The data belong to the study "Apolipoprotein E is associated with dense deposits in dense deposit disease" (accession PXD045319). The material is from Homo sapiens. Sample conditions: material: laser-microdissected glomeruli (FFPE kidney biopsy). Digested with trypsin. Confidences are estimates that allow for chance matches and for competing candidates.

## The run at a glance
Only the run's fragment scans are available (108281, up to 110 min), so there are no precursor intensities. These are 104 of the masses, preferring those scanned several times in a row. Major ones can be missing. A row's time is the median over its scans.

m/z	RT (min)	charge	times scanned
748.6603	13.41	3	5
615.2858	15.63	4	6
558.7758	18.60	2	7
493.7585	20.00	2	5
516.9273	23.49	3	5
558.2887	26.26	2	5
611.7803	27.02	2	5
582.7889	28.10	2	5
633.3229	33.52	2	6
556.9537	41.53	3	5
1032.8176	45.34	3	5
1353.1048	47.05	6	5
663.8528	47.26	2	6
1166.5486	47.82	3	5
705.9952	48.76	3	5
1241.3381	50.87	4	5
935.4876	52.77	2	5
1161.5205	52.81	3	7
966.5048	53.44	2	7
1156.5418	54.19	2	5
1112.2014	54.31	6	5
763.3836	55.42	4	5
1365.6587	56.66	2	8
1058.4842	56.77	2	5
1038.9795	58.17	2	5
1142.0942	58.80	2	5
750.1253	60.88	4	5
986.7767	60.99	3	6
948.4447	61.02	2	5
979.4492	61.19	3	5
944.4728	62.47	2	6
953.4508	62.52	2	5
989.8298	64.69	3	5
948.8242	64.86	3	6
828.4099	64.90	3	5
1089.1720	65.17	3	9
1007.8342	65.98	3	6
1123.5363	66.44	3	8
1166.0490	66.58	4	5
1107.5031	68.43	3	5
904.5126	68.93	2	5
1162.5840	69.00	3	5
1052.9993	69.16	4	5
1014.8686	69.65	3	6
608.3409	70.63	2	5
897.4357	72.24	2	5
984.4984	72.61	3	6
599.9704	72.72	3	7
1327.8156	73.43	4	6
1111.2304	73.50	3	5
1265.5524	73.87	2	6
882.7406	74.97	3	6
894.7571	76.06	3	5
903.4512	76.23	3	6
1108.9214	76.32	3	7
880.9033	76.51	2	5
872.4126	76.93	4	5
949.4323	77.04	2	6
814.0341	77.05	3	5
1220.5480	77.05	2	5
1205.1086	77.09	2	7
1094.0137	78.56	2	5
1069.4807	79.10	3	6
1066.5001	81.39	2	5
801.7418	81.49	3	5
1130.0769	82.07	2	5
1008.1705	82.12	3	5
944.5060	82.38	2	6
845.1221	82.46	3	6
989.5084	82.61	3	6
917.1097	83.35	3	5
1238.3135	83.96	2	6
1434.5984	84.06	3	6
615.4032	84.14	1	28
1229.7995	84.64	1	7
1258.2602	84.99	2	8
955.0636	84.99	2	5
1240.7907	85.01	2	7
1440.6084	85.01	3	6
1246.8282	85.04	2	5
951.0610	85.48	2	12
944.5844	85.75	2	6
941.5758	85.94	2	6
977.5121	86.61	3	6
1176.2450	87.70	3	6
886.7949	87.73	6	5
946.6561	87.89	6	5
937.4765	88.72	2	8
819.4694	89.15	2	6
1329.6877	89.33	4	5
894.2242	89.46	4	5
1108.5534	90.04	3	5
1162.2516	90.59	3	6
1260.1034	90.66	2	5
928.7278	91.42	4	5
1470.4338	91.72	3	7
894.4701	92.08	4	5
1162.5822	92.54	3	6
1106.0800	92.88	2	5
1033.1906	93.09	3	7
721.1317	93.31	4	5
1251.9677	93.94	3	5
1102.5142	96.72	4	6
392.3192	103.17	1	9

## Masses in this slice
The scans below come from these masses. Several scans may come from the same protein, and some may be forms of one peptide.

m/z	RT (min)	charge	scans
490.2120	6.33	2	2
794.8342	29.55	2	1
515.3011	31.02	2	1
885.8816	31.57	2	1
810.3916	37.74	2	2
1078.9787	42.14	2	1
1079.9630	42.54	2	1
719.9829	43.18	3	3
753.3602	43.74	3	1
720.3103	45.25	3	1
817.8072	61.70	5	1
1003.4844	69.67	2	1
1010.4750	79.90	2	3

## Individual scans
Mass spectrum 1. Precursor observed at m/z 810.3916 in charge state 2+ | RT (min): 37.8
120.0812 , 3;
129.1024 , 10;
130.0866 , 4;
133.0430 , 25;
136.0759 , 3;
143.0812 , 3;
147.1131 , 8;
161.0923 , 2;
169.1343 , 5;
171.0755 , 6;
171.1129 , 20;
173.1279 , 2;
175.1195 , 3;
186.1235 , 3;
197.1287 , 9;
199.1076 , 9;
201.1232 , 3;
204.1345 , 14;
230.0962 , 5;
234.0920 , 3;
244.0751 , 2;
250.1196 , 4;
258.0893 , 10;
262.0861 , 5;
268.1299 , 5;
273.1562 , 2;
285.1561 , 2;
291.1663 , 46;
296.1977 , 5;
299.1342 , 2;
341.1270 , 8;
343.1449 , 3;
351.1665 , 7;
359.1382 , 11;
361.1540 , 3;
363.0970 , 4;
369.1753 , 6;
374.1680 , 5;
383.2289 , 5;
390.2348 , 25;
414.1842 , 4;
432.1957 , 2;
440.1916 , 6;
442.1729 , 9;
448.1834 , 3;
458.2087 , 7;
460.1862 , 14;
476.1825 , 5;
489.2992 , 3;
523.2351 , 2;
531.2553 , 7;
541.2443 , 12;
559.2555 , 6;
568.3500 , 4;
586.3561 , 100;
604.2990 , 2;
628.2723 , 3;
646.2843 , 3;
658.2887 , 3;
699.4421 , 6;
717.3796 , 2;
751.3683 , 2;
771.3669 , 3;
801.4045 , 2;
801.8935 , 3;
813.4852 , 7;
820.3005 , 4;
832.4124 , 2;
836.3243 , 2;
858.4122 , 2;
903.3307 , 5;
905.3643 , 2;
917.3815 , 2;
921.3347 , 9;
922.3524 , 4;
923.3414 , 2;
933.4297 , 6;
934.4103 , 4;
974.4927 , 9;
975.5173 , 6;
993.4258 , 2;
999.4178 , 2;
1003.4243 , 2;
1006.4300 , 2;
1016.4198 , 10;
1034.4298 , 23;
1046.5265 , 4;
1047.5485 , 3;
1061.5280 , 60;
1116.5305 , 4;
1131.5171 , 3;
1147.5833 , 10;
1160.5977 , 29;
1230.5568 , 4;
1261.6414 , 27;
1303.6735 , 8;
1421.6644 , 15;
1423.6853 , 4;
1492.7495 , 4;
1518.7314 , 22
Best candidate: TPC(cam)TVSC(cam)N(deam)IPVVSGK, 99%
Source protein: Fibrinogen beta chain (FGB, P02675)
Peak assignments: y1 at 147.1131, y2 at 204.1345, y3 at 291.1663, y4 at 390.2348, y5 at 489.2992, y6 at 586.3561, y7 at 699.4421, y9 at 974.4927, y10 at 1061.5280, y11 at 1160.5977, y12 at 1261.6414, y13 at 1421.6644, y14 at 1518.7314, b2 at 199.1076, b3 at 359.1382, b4 at 460.1862, b5 at 559.2555, b6 at 646.2843, b8 at 921.3347, b9 at 1034.4298, b11 at 1230.5568, y1-H2O at 129.1024, y1-NH3 at 130.0866, y2-H2O at 186.1235, y3-H2O at 273.1562, y6-H2O at 568.3500, b3-H2O at 341.1270, b4-H2O at 442.1729, b5-H2O at 541.2443, b6-H2O at 628.2723, b8-H2O at 903.3307, b9-H2O at 1016.4198, a2 at 171.1129, a5 at 531.2553, a9 at 1006.4300, int(PV-CO) at 169.1343, int(TV-CO) at 173.1279, int(PV) at 197.1287, int(TV) at 201.1232, int(PC(cam)-CO) at 230.0962, int(C(cam)T-CO) at 234.0920, int(C(cam)T-H2O) at 244.0751, int(PC(cam)) at 258.0893, int(C(cam)T) at 262.0861, int(PVV) at 296.1977, int(C(cam)TV-H2O) at 343.1449, int(C(cam)TV) at 361.1540, int(SC(cam)N(deam)) at 363.0970, int(PVVS) at 383.2289, int(C(cam)TVS) at 448.1834, int(PC(cam)TV) at 458.2087, int(SC(cam)N(deam)I) at 476.1825, imm(C(cam)) at 133.0430

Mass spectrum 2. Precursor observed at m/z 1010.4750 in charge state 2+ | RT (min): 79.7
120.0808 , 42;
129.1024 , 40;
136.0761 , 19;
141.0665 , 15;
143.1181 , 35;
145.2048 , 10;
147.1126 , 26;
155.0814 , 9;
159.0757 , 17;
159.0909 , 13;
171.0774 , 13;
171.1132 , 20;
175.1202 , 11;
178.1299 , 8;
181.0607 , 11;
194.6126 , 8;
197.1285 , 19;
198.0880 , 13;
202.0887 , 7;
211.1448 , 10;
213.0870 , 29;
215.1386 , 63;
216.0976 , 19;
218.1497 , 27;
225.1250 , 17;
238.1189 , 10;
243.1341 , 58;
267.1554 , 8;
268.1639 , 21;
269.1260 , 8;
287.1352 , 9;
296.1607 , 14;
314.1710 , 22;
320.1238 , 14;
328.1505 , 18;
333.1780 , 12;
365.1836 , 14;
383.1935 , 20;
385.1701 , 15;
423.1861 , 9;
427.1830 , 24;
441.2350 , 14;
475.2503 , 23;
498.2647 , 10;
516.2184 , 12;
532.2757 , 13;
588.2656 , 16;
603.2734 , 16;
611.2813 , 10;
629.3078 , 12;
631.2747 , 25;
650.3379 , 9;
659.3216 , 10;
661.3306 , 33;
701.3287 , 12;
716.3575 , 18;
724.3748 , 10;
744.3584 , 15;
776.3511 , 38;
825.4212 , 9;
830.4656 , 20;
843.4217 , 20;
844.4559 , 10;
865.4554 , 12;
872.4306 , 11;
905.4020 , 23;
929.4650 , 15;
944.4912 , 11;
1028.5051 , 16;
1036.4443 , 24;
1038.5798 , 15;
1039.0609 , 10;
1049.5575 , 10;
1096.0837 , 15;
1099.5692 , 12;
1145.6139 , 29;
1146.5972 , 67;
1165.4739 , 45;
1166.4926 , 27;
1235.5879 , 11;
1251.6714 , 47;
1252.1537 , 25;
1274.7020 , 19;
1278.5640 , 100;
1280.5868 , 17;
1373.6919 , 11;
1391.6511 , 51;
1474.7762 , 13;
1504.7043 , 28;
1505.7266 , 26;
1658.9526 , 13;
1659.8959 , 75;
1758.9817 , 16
Best candidate: MGPTELLIEMEDWK(fo)GDK, 85%
Source protein: Fibrinogen beta chain (FGB, P02675)
Peak assignments: y1 at 147.1126, y4 at 475.2503, y5 at 661.3306, y6 at 776.3511, y7 at 905.4020, y8 at 1036.4443, y9 at 1165.4739, y10 at 1278.5640, y11 at 1391.6511, b5 at 516.2184, y1-H2O at 129.1024, y10-NH3++ at 631.2747, y12-NH3++ at 744.3584, b6-H2O at 611.2813, b7-H2O at 724.3748, int(PTE) at 328.1505, int(GPTE) at 385.1701, int(PTEL) at 441.2350, imm(W) at 159.0909

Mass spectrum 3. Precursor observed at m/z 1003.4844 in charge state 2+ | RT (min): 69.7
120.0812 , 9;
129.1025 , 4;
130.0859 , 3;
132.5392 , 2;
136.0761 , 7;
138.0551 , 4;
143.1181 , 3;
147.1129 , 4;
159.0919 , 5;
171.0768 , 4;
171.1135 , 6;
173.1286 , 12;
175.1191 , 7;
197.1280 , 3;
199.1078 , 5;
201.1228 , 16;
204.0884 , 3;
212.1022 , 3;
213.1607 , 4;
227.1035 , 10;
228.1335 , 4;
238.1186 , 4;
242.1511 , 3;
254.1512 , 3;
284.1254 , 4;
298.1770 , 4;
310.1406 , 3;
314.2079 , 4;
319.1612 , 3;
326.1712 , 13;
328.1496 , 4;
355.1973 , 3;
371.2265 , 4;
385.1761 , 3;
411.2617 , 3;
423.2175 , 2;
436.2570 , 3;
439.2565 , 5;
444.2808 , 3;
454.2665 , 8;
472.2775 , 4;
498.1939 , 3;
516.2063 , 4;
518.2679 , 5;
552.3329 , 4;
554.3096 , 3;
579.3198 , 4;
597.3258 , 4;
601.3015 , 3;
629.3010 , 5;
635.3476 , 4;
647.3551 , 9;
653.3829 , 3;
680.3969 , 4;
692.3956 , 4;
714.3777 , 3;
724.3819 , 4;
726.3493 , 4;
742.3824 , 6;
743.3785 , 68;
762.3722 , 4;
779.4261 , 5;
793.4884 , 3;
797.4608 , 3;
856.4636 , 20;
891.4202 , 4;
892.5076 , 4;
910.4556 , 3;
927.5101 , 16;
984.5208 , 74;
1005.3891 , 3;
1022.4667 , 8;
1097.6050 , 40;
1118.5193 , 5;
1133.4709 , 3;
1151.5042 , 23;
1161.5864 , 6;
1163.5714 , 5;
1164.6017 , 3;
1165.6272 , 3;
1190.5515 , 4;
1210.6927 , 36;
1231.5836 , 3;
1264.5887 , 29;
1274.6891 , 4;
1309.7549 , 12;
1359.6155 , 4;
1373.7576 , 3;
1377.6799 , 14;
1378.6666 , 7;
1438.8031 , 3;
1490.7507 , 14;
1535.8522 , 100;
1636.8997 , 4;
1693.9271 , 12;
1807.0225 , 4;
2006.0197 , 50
Against scan 2, the neutral mass is about 13.98 Da lighter. Shared peaks include scan 2's b5 and y1. Shifted by that mass: that scan's y5 to 647.3551, y6 to 762.3722, y7 to 891.4202, y8 to 1022.4667, y9 to 1151.5042.
Best candidate: MGPTELLIEMEDWK(me)GDK, 85%
Source protein: Fibrinogen beta chain (FGB, P02675)
Peak assignments: y1 at 147.1129, y3 at 319.1612, y5 at 647.3551, y6 at 762.3722, y7 at 891.4202, y8 at 1022.4667, y9 at 1151.5042, y10 at 1264.5887, y11 at 1377.6799, y12 at 1490.7507, b5 at 516.2063, b6 at 629.3010, b7 at 742.3824, b9 at 984.5208, b12 at 1359.6155, y1-H2O at 129.1025, y1-NH3 at 130.0859, y9-H2O at 1133.4709, b5-H2O at 498.1939, b7-H2O at 724.3819, a6 at 601.3015, int(PTE-H2O) at 310.1406, int(PTE) at 328.1496, imm(W) at 159.0919

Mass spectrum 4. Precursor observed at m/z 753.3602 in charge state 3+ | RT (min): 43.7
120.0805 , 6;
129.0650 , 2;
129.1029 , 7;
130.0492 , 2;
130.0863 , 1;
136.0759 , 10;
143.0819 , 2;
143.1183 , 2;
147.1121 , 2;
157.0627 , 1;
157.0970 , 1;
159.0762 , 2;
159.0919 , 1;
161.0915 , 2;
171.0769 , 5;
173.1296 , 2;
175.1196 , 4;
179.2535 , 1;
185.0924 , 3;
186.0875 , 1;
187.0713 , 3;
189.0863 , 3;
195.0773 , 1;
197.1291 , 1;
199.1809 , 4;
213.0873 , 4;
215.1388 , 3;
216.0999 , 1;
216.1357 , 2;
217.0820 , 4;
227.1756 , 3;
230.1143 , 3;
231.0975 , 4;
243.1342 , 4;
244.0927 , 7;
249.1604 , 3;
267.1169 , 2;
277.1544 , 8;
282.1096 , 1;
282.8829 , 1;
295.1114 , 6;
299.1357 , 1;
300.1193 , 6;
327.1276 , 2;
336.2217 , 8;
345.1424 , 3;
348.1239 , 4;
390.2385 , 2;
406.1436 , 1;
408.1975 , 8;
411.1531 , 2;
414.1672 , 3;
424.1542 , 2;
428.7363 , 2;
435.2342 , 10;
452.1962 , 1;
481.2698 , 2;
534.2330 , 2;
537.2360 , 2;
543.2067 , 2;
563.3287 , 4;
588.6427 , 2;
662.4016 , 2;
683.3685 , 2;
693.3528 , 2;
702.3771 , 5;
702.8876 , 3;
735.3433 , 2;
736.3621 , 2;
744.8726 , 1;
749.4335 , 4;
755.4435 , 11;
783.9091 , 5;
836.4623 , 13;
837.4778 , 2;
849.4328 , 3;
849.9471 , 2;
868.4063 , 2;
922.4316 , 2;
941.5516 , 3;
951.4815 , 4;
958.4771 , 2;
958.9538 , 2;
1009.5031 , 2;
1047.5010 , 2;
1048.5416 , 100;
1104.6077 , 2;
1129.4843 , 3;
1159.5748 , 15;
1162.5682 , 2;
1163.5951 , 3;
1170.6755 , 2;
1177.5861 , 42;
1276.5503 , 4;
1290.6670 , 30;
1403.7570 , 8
Best candidate: GGETSEMYLIQ(deam)PDSSVKPYR, 99%
Source protein: Fibrinogen beta chain (FGB, P02675)
Peak assignments: y1 at 175.1196, y3 at 435.2342, y4 at 563.3287, y5 at 662.4016, y6 at 749.4335, y7 at 836.4623, y8 at 951.4815, y9 at 1048.5416, y10 at 1177.5861, y11 at 1290.6670, y12 at 1403.7570, y12++ at 702.3771, y13++ at 783.9091, y14++ at 849.4328, b3 at 244.0927, b4 at 345.1424, y10-H2O at 1159.5748, b4-H2O at 327.1276, b5-H2O at 414.1672, b6-H2O at 543.2067, a3 at 216.0999, int(GE-CO) at 159.0762, int(TS-CO) at 161.0915, int(TS-H2O) at 171.0769, int(PD-CO) at 185.0924, int(GE) at 187.0713, int(TS) at 189.0863, int(LI-CO) at 199.1809, int(PD) at 213.0873, int(IQ(deam)-CO) at 215.1388, int(SE) at 217.0820, int(LI) at 227.1756, int(ET) at 231.0975, int(IQ(deam)) at 243.1342, int(YL-CO) at 249.1604, int(MY-CO) at 267.1169, int(YL) at 277.1544, int(PDS-H2O) at 282.1096, int(MY) at 295.1114, int(PDS) at 300.1193, int(SEM) at 348.1239, int(YLI) at 390.2385, int(EMY-H2O) at 406.1436, int(MYL) at 408.1975, int(EMY) at 424.1542, int(EMYL) at 537.2360, imm(Y) at 136.0759

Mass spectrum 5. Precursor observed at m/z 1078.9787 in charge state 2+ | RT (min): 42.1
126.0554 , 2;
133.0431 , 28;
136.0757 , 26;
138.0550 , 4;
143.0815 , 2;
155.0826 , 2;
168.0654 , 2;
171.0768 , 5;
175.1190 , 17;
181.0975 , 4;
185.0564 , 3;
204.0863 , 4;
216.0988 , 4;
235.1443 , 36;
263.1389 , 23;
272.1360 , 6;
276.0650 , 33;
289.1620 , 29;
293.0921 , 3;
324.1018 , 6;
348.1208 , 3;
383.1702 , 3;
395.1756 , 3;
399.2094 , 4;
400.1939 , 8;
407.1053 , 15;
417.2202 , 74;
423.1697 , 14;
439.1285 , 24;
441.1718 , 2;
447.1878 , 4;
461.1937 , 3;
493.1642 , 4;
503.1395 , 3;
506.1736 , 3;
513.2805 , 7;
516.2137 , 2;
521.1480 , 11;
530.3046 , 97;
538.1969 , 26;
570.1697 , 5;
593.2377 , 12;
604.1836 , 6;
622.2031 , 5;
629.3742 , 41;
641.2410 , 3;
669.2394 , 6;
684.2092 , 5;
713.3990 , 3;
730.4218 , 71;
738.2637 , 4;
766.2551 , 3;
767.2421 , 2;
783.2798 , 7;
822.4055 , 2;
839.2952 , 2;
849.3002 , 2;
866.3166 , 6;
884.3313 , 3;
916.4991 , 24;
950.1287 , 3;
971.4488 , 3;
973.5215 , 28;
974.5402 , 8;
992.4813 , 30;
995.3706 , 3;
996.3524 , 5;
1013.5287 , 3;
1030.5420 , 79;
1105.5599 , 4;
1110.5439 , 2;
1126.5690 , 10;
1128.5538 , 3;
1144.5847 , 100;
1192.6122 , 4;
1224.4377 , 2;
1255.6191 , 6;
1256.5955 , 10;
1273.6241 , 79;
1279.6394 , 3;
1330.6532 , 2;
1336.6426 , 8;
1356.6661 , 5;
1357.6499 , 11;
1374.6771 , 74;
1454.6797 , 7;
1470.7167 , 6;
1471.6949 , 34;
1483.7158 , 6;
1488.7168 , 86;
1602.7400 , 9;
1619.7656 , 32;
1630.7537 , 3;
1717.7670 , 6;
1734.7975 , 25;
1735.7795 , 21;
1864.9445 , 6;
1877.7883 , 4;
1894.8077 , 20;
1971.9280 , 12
Best candidate: VYC(cam)DMNTENGGWTVIQNR, 99%
Source protein: Fibrinogen beta chain (FGB, P02675)
Peak assignments: y1 at 175.1190, y2 at 289.1620, y3 at 417.2202, y4 at 530.3046, y5 at 629.3742, y6 at 730.4218, y7 at 916.4991, y8 at 973.5215, y9 at 1030.5420, y10 at 1144.5847, y11 at 1273.6241, y12 at 1374.6771, y13 at 1488.7168, y14 at 1619.7656, y15 at 1734.7975, y16 at 1894.8077, b2 at 263.1389, b3 at 423.1697, b4 at 538.1969, b5 at 669.2394, b6 at 783.2798, b7 at 884.3313, y2-NH3 at 272.1360, y3-H2O at 399.2094, y3-NH3 at 400.1939, y4-NH3 at 513.2805, y6-NH3 at 713.3990, y10-H2O at 1126.5690, y11-H2O at 1255.6191, y11-NH3 at 1256.5955, y12-H2O at 1356.6661, y12-NH3 at 1357.6499, y13-H2O at 1470.7167, y13-NH3 at 1471.6949, y14-NH3 at 1602.7400, y15-NH3 at 1717.7670, y16-NH3 at 1877.7883, b6-NH3 at 766.2551, b7-H2O at 866.3166, b8-NH3 at 996.3524, b11-NH3 at 1224.4377, a2 at 235.1443, a3 at 395.1756, a5 at 641.2410, int(NT) at 216.0988, int(C(cam)D) at 276.0650, int(YC(cam)) at 324.1018, int(C(cam)DM) at 407.1053, int(YC(cam)D) at 439.1285, int(C(cam)DMN) at 521.1480, int(YC(cam)DM) at 570.1697, imm(C(cam)) at 133.0431, imm(Y) at 136.0757

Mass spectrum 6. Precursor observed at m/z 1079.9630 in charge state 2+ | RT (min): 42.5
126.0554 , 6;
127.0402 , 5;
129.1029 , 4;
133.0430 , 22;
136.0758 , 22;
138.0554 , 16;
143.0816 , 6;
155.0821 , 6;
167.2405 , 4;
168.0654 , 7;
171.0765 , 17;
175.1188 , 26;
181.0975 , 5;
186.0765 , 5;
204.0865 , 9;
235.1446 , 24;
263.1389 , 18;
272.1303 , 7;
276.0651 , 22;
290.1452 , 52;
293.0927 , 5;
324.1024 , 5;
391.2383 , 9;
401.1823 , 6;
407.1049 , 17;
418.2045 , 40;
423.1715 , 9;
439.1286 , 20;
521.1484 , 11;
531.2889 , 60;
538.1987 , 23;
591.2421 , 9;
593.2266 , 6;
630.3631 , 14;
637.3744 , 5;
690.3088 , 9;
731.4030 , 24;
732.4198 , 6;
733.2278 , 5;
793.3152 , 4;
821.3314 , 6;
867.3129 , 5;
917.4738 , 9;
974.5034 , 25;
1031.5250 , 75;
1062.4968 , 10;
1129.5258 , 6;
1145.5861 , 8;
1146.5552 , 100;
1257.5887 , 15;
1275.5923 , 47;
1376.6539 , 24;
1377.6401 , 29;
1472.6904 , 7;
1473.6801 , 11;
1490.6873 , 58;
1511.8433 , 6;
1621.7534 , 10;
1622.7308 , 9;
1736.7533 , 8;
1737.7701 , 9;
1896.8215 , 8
Against scan 5, the neutral mass is about 1.97 Da heavier. Shared peaks include that scan's b2, b3, b4 and y1. Moved by the same mass: scan 5's y10 to 1146.5552, y11 to 1275.5923, y12 to 1376.6539, y13 to 1490.6873, y15 to 1736.7533.
Best candidate: VYC(cam)DMNTEN(deam)GGWTVIQN(deam)R, 95%
Source protein: Fibrinogen beta chain (FGB, P02675)
Peak assignments: y1 at 175.1188, y2 at 290.1452, y3 at 418.2045, y4 at 531.2889, y5 at 630.3631, y6 at 731.4030, y7 at 917.4738, y8 at 974.5034, y9 at 1031.5250, y10 at 1146.5552, y11 at 1275.5923, y12 at 1376.6539, y13 at 1490.6873, y15 at 1736.7533, b2 at 263.1389, b3 at 423.1715, b4 at 538.1987, y3-NH3 at 401.1823, y10-NH3 at 1129.5258, y11-H2O at 1257.5887, y13-H2O at 1472.6904, y13-NH3 at 1473.6801, b7-NH3 at 867.3129, a2 at 235.1446, int(C(cam)D) at 276.0651, int(YC(cam)) at 324.1024, int(C(cam)DM) at 407.1049, int(YC(cam)D) at 439.1286, int(C(cam)DMN) at 521.1484, imm(C(cam)) at 133.0430, imm(Y) at 136.0758, y15 isotope at 1737.7701

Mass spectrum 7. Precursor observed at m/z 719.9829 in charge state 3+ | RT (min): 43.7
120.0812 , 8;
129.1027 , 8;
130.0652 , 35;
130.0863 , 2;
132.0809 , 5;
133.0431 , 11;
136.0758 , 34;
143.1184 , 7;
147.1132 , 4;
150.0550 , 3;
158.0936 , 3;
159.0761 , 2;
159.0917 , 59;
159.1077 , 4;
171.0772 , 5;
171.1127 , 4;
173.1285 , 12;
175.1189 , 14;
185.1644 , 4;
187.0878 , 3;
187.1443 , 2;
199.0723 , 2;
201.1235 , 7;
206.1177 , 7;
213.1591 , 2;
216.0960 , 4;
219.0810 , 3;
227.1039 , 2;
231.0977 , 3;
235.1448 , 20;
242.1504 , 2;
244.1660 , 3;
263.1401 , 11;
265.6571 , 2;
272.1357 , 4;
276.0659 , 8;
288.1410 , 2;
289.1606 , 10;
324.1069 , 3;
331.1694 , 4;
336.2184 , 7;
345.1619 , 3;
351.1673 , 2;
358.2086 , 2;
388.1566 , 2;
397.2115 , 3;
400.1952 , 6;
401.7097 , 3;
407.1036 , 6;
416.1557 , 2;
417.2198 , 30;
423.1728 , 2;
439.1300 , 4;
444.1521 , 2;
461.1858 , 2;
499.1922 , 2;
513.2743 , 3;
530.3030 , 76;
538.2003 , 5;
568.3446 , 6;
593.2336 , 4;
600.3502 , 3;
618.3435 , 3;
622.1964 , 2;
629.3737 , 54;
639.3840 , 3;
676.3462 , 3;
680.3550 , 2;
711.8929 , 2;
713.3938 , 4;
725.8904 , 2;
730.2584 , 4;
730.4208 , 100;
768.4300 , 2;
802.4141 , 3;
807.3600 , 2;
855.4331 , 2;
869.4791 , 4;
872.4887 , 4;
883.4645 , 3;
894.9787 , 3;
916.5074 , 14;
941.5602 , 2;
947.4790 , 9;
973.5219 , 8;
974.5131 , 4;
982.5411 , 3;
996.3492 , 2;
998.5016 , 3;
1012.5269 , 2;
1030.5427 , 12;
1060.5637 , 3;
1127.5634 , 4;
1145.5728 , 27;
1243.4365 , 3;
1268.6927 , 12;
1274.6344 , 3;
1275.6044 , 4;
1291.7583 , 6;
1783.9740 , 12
Best candidate: VYC(cam)DMNTEN(deam)GGWTVIQNR, 40%
Source protein: Fibrinogen beta chain (FGB, P02675), if the peptide is right
Peak assignments: y1 at 175.1189, y2 at 289.1606, y3 at 417.2198, y4 at 530.3030, y4++ at 265.6571, y5 at 629.3737, y6 at 730.4208, y7 at 916.5074, y8 at 973.5219, y9 at 1030.5427, y10 at 1145.5728, y11 at 1274.6344, b2 at 263.1401, b3 at 423.1728, b4 at 538.2003, y1-NH3 at 158.0936, y2-NH3 at 272.1357, y3-NH3 at 400.1952, y4-NH3 at 513.2743, y6-NH3 at 713.3938, y9-H2O at 1012.5269, y10-H2O at 1127.5634, b8-NH3 at 996.3492, a2 at 235.1448, int(TV-CO) at 173.1285, int(VI-CO) at 185.1644, int(TV) at 201.1235, int(VI) at 213.1591, int(NT) at 216.0960, int(TE) at 231.0977, int(IQ) at 242.1504, int(C(cam)D) at 276.0659, int(C(cam)DM) at 407.1036, int(N(deam)GGW) at 416.1557, int(YC(cam)D) at 439.1300, imm(C(cam)) at 133.0431, imm(Y) at 136.0758, imm(W) at 159.0917

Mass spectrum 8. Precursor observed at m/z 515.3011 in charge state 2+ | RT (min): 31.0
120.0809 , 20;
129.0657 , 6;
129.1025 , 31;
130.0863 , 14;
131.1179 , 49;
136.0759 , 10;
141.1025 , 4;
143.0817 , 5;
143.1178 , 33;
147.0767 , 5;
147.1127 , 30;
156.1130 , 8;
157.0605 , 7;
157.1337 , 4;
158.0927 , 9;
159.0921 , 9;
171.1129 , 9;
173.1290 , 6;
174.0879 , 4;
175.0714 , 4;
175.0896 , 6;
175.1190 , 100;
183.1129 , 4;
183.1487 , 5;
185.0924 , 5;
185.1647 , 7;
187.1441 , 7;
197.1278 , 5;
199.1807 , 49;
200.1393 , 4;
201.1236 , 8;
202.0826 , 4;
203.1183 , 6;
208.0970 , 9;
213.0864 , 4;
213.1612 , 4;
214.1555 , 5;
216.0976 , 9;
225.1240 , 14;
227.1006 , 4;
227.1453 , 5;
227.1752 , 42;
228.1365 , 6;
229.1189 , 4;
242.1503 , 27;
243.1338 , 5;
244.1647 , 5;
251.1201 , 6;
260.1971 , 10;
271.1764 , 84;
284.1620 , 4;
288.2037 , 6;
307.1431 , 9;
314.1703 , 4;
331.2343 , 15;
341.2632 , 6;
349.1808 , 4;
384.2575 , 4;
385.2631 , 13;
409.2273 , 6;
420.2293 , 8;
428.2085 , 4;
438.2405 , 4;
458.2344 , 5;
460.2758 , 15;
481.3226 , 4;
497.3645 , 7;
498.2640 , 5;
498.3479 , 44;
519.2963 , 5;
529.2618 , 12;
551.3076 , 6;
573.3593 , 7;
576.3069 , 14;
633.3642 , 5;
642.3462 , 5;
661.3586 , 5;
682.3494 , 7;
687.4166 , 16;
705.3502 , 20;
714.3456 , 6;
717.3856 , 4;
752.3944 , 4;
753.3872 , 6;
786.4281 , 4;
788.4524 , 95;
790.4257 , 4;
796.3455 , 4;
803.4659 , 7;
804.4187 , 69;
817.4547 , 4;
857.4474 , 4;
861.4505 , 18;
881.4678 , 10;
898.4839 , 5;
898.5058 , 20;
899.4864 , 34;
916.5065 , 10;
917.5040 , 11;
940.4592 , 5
Best candidate: LQTNIEALK, 99%
Source protein: Myoferlin (MYOF, Q9NZM1)
Peak assignments: y1 at 147.1127, y2 at 260.1971, y3 at 331.2343, y4 at 460.2758, y5 at 573.3593, y7 at 788.4524, y8 at 916.5065, b2 at 242.1503, y1-H2O at 129.1025, y1-NH3 at 130.0863, y8-H2O at 898.5058, y8-NH3 at 899.4864, b2-NH3 at 225.1240, b7-H2O at 752.3944, a2 at 214.1555, int(IEA) at 314.1703, y8 isotope at 917.5040

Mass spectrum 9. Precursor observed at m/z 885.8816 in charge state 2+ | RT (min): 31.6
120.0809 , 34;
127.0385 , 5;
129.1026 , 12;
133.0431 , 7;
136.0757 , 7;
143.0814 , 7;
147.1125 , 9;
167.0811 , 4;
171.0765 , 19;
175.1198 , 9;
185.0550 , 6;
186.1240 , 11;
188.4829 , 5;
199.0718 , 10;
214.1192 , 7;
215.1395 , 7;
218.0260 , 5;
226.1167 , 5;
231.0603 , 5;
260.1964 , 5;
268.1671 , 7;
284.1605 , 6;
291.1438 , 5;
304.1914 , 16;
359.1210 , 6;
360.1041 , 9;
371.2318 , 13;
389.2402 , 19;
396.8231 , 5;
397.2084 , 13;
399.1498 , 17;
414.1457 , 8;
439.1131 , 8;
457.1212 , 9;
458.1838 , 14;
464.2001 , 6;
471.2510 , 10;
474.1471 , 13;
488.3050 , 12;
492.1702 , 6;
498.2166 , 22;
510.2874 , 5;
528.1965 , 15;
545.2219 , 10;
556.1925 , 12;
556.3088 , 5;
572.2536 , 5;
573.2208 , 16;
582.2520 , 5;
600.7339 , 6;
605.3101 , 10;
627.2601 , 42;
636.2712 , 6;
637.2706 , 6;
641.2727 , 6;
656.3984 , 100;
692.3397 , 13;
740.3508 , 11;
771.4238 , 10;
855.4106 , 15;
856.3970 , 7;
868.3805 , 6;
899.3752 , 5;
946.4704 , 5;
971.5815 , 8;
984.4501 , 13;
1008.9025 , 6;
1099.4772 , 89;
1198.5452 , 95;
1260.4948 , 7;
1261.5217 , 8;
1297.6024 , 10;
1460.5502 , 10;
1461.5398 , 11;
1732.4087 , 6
Best candidate: DN(deam)ENVVN(deam)EYSSELEK, 95%
Source protein: Fibrinogen beta chain (FGB, P02675)
Peak assignments: y1 at 147.1125, y3 at 389.2402, y5 at 605.3101, y6 at 692.3397, y7 at 855.4106, y8 at 984.4501, y9 at 1099.4772, y10 at 1198.5452, y11 at 1297.6024, b2 at 231.0603, b3 at 360.1041, b4 at 474.1471, b5 at 573.2208, y1-H2O at 129.1026, y3-H2O at 371.2318, b4-NH3 at 457.1212, b5-NH3 at 556.1925, a5 at 545.2219, int(N(deam)EN) at 359.1210, int(N(deam)ENV) at 458.1838, imm(Y) at 136.0757

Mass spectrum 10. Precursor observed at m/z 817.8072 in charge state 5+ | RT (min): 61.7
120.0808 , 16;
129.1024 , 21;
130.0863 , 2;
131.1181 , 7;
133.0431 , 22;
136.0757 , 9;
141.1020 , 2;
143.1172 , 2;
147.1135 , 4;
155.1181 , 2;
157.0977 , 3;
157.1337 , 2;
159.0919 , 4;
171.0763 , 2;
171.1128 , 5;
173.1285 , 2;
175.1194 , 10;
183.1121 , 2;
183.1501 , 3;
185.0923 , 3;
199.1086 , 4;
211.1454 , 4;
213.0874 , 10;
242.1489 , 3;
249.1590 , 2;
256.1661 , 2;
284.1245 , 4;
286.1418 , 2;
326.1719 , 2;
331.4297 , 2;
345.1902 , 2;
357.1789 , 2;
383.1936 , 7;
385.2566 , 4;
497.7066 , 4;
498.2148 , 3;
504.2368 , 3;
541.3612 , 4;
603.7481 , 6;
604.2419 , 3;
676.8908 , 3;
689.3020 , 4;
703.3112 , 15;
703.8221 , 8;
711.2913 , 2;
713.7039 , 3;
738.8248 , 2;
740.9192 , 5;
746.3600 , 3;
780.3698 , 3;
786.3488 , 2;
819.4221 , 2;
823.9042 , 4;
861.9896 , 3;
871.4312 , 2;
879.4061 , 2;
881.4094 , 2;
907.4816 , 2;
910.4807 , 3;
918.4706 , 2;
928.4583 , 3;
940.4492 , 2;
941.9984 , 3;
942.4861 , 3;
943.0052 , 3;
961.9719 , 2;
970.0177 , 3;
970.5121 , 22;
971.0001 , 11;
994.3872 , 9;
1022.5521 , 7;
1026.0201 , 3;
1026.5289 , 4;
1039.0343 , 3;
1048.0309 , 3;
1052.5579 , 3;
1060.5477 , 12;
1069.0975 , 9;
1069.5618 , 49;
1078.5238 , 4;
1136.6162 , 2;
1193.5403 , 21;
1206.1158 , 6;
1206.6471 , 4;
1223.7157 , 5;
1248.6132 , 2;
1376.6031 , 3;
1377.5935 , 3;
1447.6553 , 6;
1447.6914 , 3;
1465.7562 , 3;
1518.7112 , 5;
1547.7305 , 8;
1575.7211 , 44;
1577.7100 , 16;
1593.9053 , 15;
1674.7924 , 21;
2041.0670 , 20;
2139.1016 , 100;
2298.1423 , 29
Best candidate: KAPDAGGC(cam)LHADPDLGVLC(cam)PTGC(cam)Q(deam)LQEALLQQERPIR, 90%; alternatively KAPDAGGC(cam)LHADPDLGVLC(cam)PTGC(cam)QLQ(deam)EALLQQERPIR, 5%
Too few site-determining ions to place the modification firmly.
Source protein: Fibrinogen beta chain (FGB, P02675)
Peak assignments, assuming the first: y1 at 175.1194, y3 at 385.2566, y4 at 541.3612, y10 at 1223.7157, y11++ at 676.8908, y12++ at 740.9192, y13 at 1593.9053, y14++ at 861.9896, y15++ at 941.9984, y16++ at 970.5121, y17 at 2041.0670, y18++ at 1069.5618, y19 at 2298.1423, y20++ at 1206.1158, b10++ at 504.2368, b11 at 1078.5238, b12 at 1193.5403, b14++ at 703.3112, b15 at 1518.7112, b16 at 1575.7211, b17 at 1674.7924, y18-H2O++ at 1060.5477, b2-NH3 at 183.1121, a16 at 1547.7305, int(GV-CO) at 129.1024, int(LG-CO) at 143.1172, int(GV) at 157.0977, int(LG) at 171.1128, int(PI-CO) at 183.1501, int(PD-CO) at 185.0923, int(PT) at 199.1086, int(PI) at 211.1454, int(PD) at 213.0874, int(LQ) at 242.1489, int(APD) at 284.1245, int(DLG) at 286.1418, int(PDL) at 326.1719, int(PDLG) at 383.1936, imm(C(cam)) at 133.0431

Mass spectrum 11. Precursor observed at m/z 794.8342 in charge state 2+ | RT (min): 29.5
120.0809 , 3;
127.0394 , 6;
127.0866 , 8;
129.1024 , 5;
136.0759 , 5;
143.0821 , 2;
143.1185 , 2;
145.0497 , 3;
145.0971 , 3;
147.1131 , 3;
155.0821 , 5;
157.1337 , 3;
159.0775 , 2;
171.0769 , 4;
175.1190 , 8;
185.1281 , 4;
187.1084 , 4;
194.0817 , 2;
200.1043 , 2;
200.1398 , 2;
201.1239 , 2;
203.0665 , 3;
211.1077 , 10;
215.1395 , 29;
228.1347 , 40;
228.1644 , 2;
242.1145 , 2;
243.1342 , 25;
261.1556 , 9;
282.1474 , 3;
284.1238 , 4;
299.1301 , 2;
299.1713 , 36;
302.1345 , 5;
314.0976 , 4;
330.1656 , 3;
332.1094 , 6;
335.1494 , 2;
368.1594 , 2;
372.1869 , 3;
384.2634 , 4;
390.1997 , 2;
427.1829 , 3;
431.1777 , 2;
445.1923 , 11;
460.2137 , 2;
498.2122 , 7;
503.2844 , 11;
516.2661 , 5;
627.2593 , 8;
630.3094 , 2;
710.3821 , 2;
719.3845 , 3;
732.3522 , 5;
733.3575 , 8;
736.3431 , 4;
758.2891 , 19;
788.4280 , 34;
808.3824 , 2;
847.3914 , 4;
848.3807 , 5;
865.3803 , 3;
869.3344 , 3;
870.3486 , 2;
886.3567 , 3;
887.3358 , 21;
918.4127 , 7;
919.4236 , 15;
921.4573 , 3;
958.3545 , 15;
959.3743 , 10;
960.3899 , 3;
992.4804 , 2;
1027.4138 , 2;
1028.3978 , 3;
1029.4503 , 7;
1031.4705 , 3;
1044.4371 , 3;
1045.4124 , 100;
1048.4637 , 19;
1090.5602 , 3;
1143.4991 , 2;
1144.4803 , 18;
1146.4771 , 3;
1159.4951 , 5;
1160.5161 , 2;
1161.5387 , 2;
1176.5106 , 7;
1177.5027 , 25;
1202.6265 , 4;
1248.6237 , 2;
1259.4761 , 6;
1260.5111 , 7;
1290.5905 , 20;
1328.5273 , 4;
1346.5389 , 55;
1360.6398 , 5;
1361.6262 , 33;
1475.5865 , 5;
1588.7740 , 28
Best candidate: LESDVSAQ(deam)MEYC(cam)R, 98%
Source protein: Fibrinogen beta chain (FGB, P02675)
Peak assignments: y1 at 175.1190, y2 at 335.1494, y3 at 498.2122, y4 at 627.2593, y5 at 758.2891, y6 at 887.3358, y8 at 1045.4124, y9 at 1144.4803, y11 at 1346.5389, y12 at 1475.5865, b2 at 243.1342, b3 at 330.1656, b4 at 445.1923, y6-H2O at 869.3344, y8-H2O at 1027.4138, y8-NH3 at 1028.3978, y11-H2O at 1328.5273, b4-H2O at 427.1829, a2 at 215.1395, int(SDV-H2O) at 284.1238, int(SDV) at 302.1345, int(ESD-H2O) at 314.0976, int(ESD) at 332.1094, int(ESDV) at 431.1777, imm(Y) at 136.0759

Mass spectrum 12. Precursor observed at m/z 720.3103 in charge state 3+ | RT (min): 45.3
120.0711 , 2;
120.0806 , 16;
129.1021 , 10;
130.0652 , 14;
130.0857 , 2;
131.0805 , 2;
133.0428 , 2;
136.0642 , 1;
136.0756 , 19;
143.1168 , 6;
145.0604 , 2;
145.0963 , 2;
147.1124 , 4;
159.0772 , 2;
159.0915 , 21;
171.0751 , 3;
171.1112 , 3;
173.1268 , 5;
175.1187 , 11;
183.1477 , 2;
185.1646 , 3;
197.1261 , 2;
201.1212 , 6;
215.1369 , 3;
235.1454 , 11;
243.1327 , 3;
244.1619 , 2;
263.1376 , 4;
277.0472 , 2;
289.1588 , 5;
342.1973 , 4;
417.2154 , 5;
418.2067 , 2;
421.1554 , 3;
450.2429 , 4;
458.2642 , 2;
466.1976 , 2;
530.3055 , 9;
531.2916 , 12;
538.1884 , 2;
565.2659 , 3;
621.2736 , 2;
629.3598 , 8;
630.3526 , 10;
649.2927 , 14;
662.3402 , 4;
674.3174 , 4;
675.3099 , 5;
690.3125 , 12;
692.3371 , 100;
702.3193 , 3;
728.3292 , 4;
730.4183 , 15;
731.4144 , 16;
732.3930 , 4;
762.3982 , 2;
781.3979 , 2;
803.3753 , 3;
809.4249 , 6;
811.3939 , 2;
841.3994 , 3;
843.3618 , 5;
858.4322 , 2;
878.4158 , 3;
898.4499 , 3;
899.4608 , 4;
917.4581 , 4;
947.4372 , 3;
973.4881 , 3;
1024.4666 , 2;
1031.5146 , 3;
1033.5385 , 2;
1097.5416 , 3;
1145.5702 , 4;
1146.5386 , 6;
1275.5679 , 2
The same neutral mass as scan 6, at another charge, but 3 min later. A modification may sit on another residue here, which would move the fragments between the two sites. Shared peaks include that scan's b2, b4 and y1.
Best candidate: VYC(cam)DMN(deam)TEN(deam)GGWTVIQNR, 80%; alternatively VYC(cam)DMNTEN(deam)GGWTVIQ(deam)NR, 5%
Too few site-determining ions to place the modification firmly.
Source protein: Fibrinogen beta chain (FGB, P02675)
Peak assignments, assuming the first: y1 at 175.1187, y2 at 289.1588, y3 at 417.2154, y4 at 530.3055, y6 at 730.4183, y10 at 1145.5702, b2 at 263.1376, b4 at 538.1884, y7-NH3 at 899.4608, y7-NH3++ at 450.2429, a2 at 235.1454, imm(C(cam)) at 133.0428, imm(Y) at 136.0756, imm(W) at 159.0915

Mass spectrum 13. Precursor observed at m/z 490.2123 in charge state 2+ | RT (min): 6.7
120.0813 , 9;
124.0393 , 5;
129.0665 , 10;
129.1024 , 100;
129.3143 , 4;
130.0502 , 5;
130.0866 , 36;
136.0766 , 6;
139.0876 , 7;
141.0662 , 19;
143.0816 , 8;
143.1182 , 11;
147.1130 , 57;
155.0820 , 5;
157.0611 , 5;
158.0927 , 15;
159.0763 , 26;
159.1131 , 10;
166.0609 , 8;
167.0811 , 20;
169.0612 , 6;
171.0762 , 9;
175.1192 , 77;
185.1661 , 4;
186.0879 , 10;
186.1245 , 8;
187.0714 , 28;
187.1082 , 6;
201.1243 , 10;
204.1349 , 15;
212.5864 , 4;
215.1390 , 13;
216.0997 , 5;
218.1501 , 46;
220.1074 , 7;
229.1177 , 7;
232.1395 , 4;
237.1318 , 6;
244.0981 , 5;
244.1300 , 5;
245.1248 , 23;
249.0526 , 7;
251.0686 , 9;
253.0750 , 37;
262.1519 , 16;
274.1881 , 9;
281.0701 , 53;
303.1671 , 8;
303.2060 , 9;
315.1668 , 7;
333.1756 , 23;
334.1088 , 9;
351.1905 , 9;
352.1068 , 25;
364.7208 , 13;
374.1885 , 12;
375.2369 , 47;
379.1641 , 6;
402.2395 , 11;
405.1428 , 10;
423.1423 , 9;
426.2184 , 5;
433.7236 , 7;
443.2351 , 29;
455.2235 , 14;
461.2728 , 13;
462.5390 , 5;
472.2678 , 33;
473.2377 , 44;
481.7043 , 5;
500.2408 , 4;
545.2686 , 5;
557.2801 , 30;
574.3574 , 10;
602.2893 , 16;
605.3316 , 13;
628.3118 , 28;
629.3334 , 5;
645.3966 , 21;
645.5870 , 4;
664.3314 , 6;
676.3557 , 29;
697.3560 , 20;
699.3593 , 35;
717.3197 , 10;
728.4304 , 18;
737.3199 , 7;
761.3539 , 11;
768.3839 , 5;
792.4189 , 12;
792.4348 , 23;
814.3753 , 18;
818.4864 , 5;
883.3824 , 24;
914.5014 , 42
Best candidate: C(pyrocam)HAANPNGR, 75%
Source protein: Fibrinogen beta chain (FGB, P02675), if the peptide is right
Peak assignments: y1 at 175.1192, y2 at 232.1395, y4 at 443.2351, y5 at 557.2801, y6 at 628.3118, y7 at 699.3593, b2 at 281.0701, b3 at 352.1068, b4 at 423.1423, y1-NH3 at 158.0927, a2 at 253.0750, precursor-NH3++ at 481.7043

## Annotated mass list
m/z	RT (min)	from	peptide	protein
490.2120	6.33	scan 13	C(pyrocam)HAANPNGR (uncertain)	FGB, if the peptide is right
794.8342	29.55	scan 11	LESDVSAQ(deam)MEYC(cam)R	FGB
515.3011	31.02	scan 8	LQTNIEALK	MYOF
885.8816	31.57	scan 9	DN(deam)ENVVN(deam)EYSSELEK	FGB
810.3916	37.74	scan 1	TPC(cam)TVSC(cam)N(deam)IPVVSGK	FGB
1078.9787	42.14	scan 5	VYC(cam)DMNTENGGWTVIQNR	FGB
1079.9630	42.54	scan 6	VYC(cam)DMNTEN(deam)GGWTVIQN(deam)R	FGB
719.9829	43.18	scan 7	VYC(cam)DMNTEN(deam)GGWTVIQNR (only a guess)	FGB, if the peptide is right
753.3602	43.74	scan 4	GGETSEMYLIQ(deam)PDSSVKPYR	FGB
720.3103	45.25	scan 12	VYC(cam)DMN(deam)TEN(deam)GGWTVIQNR (site uncertain)	FGB
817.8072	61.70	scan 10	KAPDAGGC(cam)LHADPDLGVLC(cam)PTGC(cam)Q(deam)LQEALLQQERPIR (site uncertain)	FGB
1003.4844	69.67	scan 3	MGPTELLIEMEDWK(me)GDK	FGB
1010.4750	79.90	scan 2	MGPTELLIEMEDWK(fo)GDK	FGB

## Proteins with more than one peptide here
- Scans 1, 2, 3, 4, 5, 6, 9, 10, 11 and 12: 7 peptides of Fibrinogen beta chain (FGB, P02675). These scans cover residues 88-124, 164-178, 212-239, 248-285 and 335-351 of its 491 residues. Scans 7 and 13 may belong here too.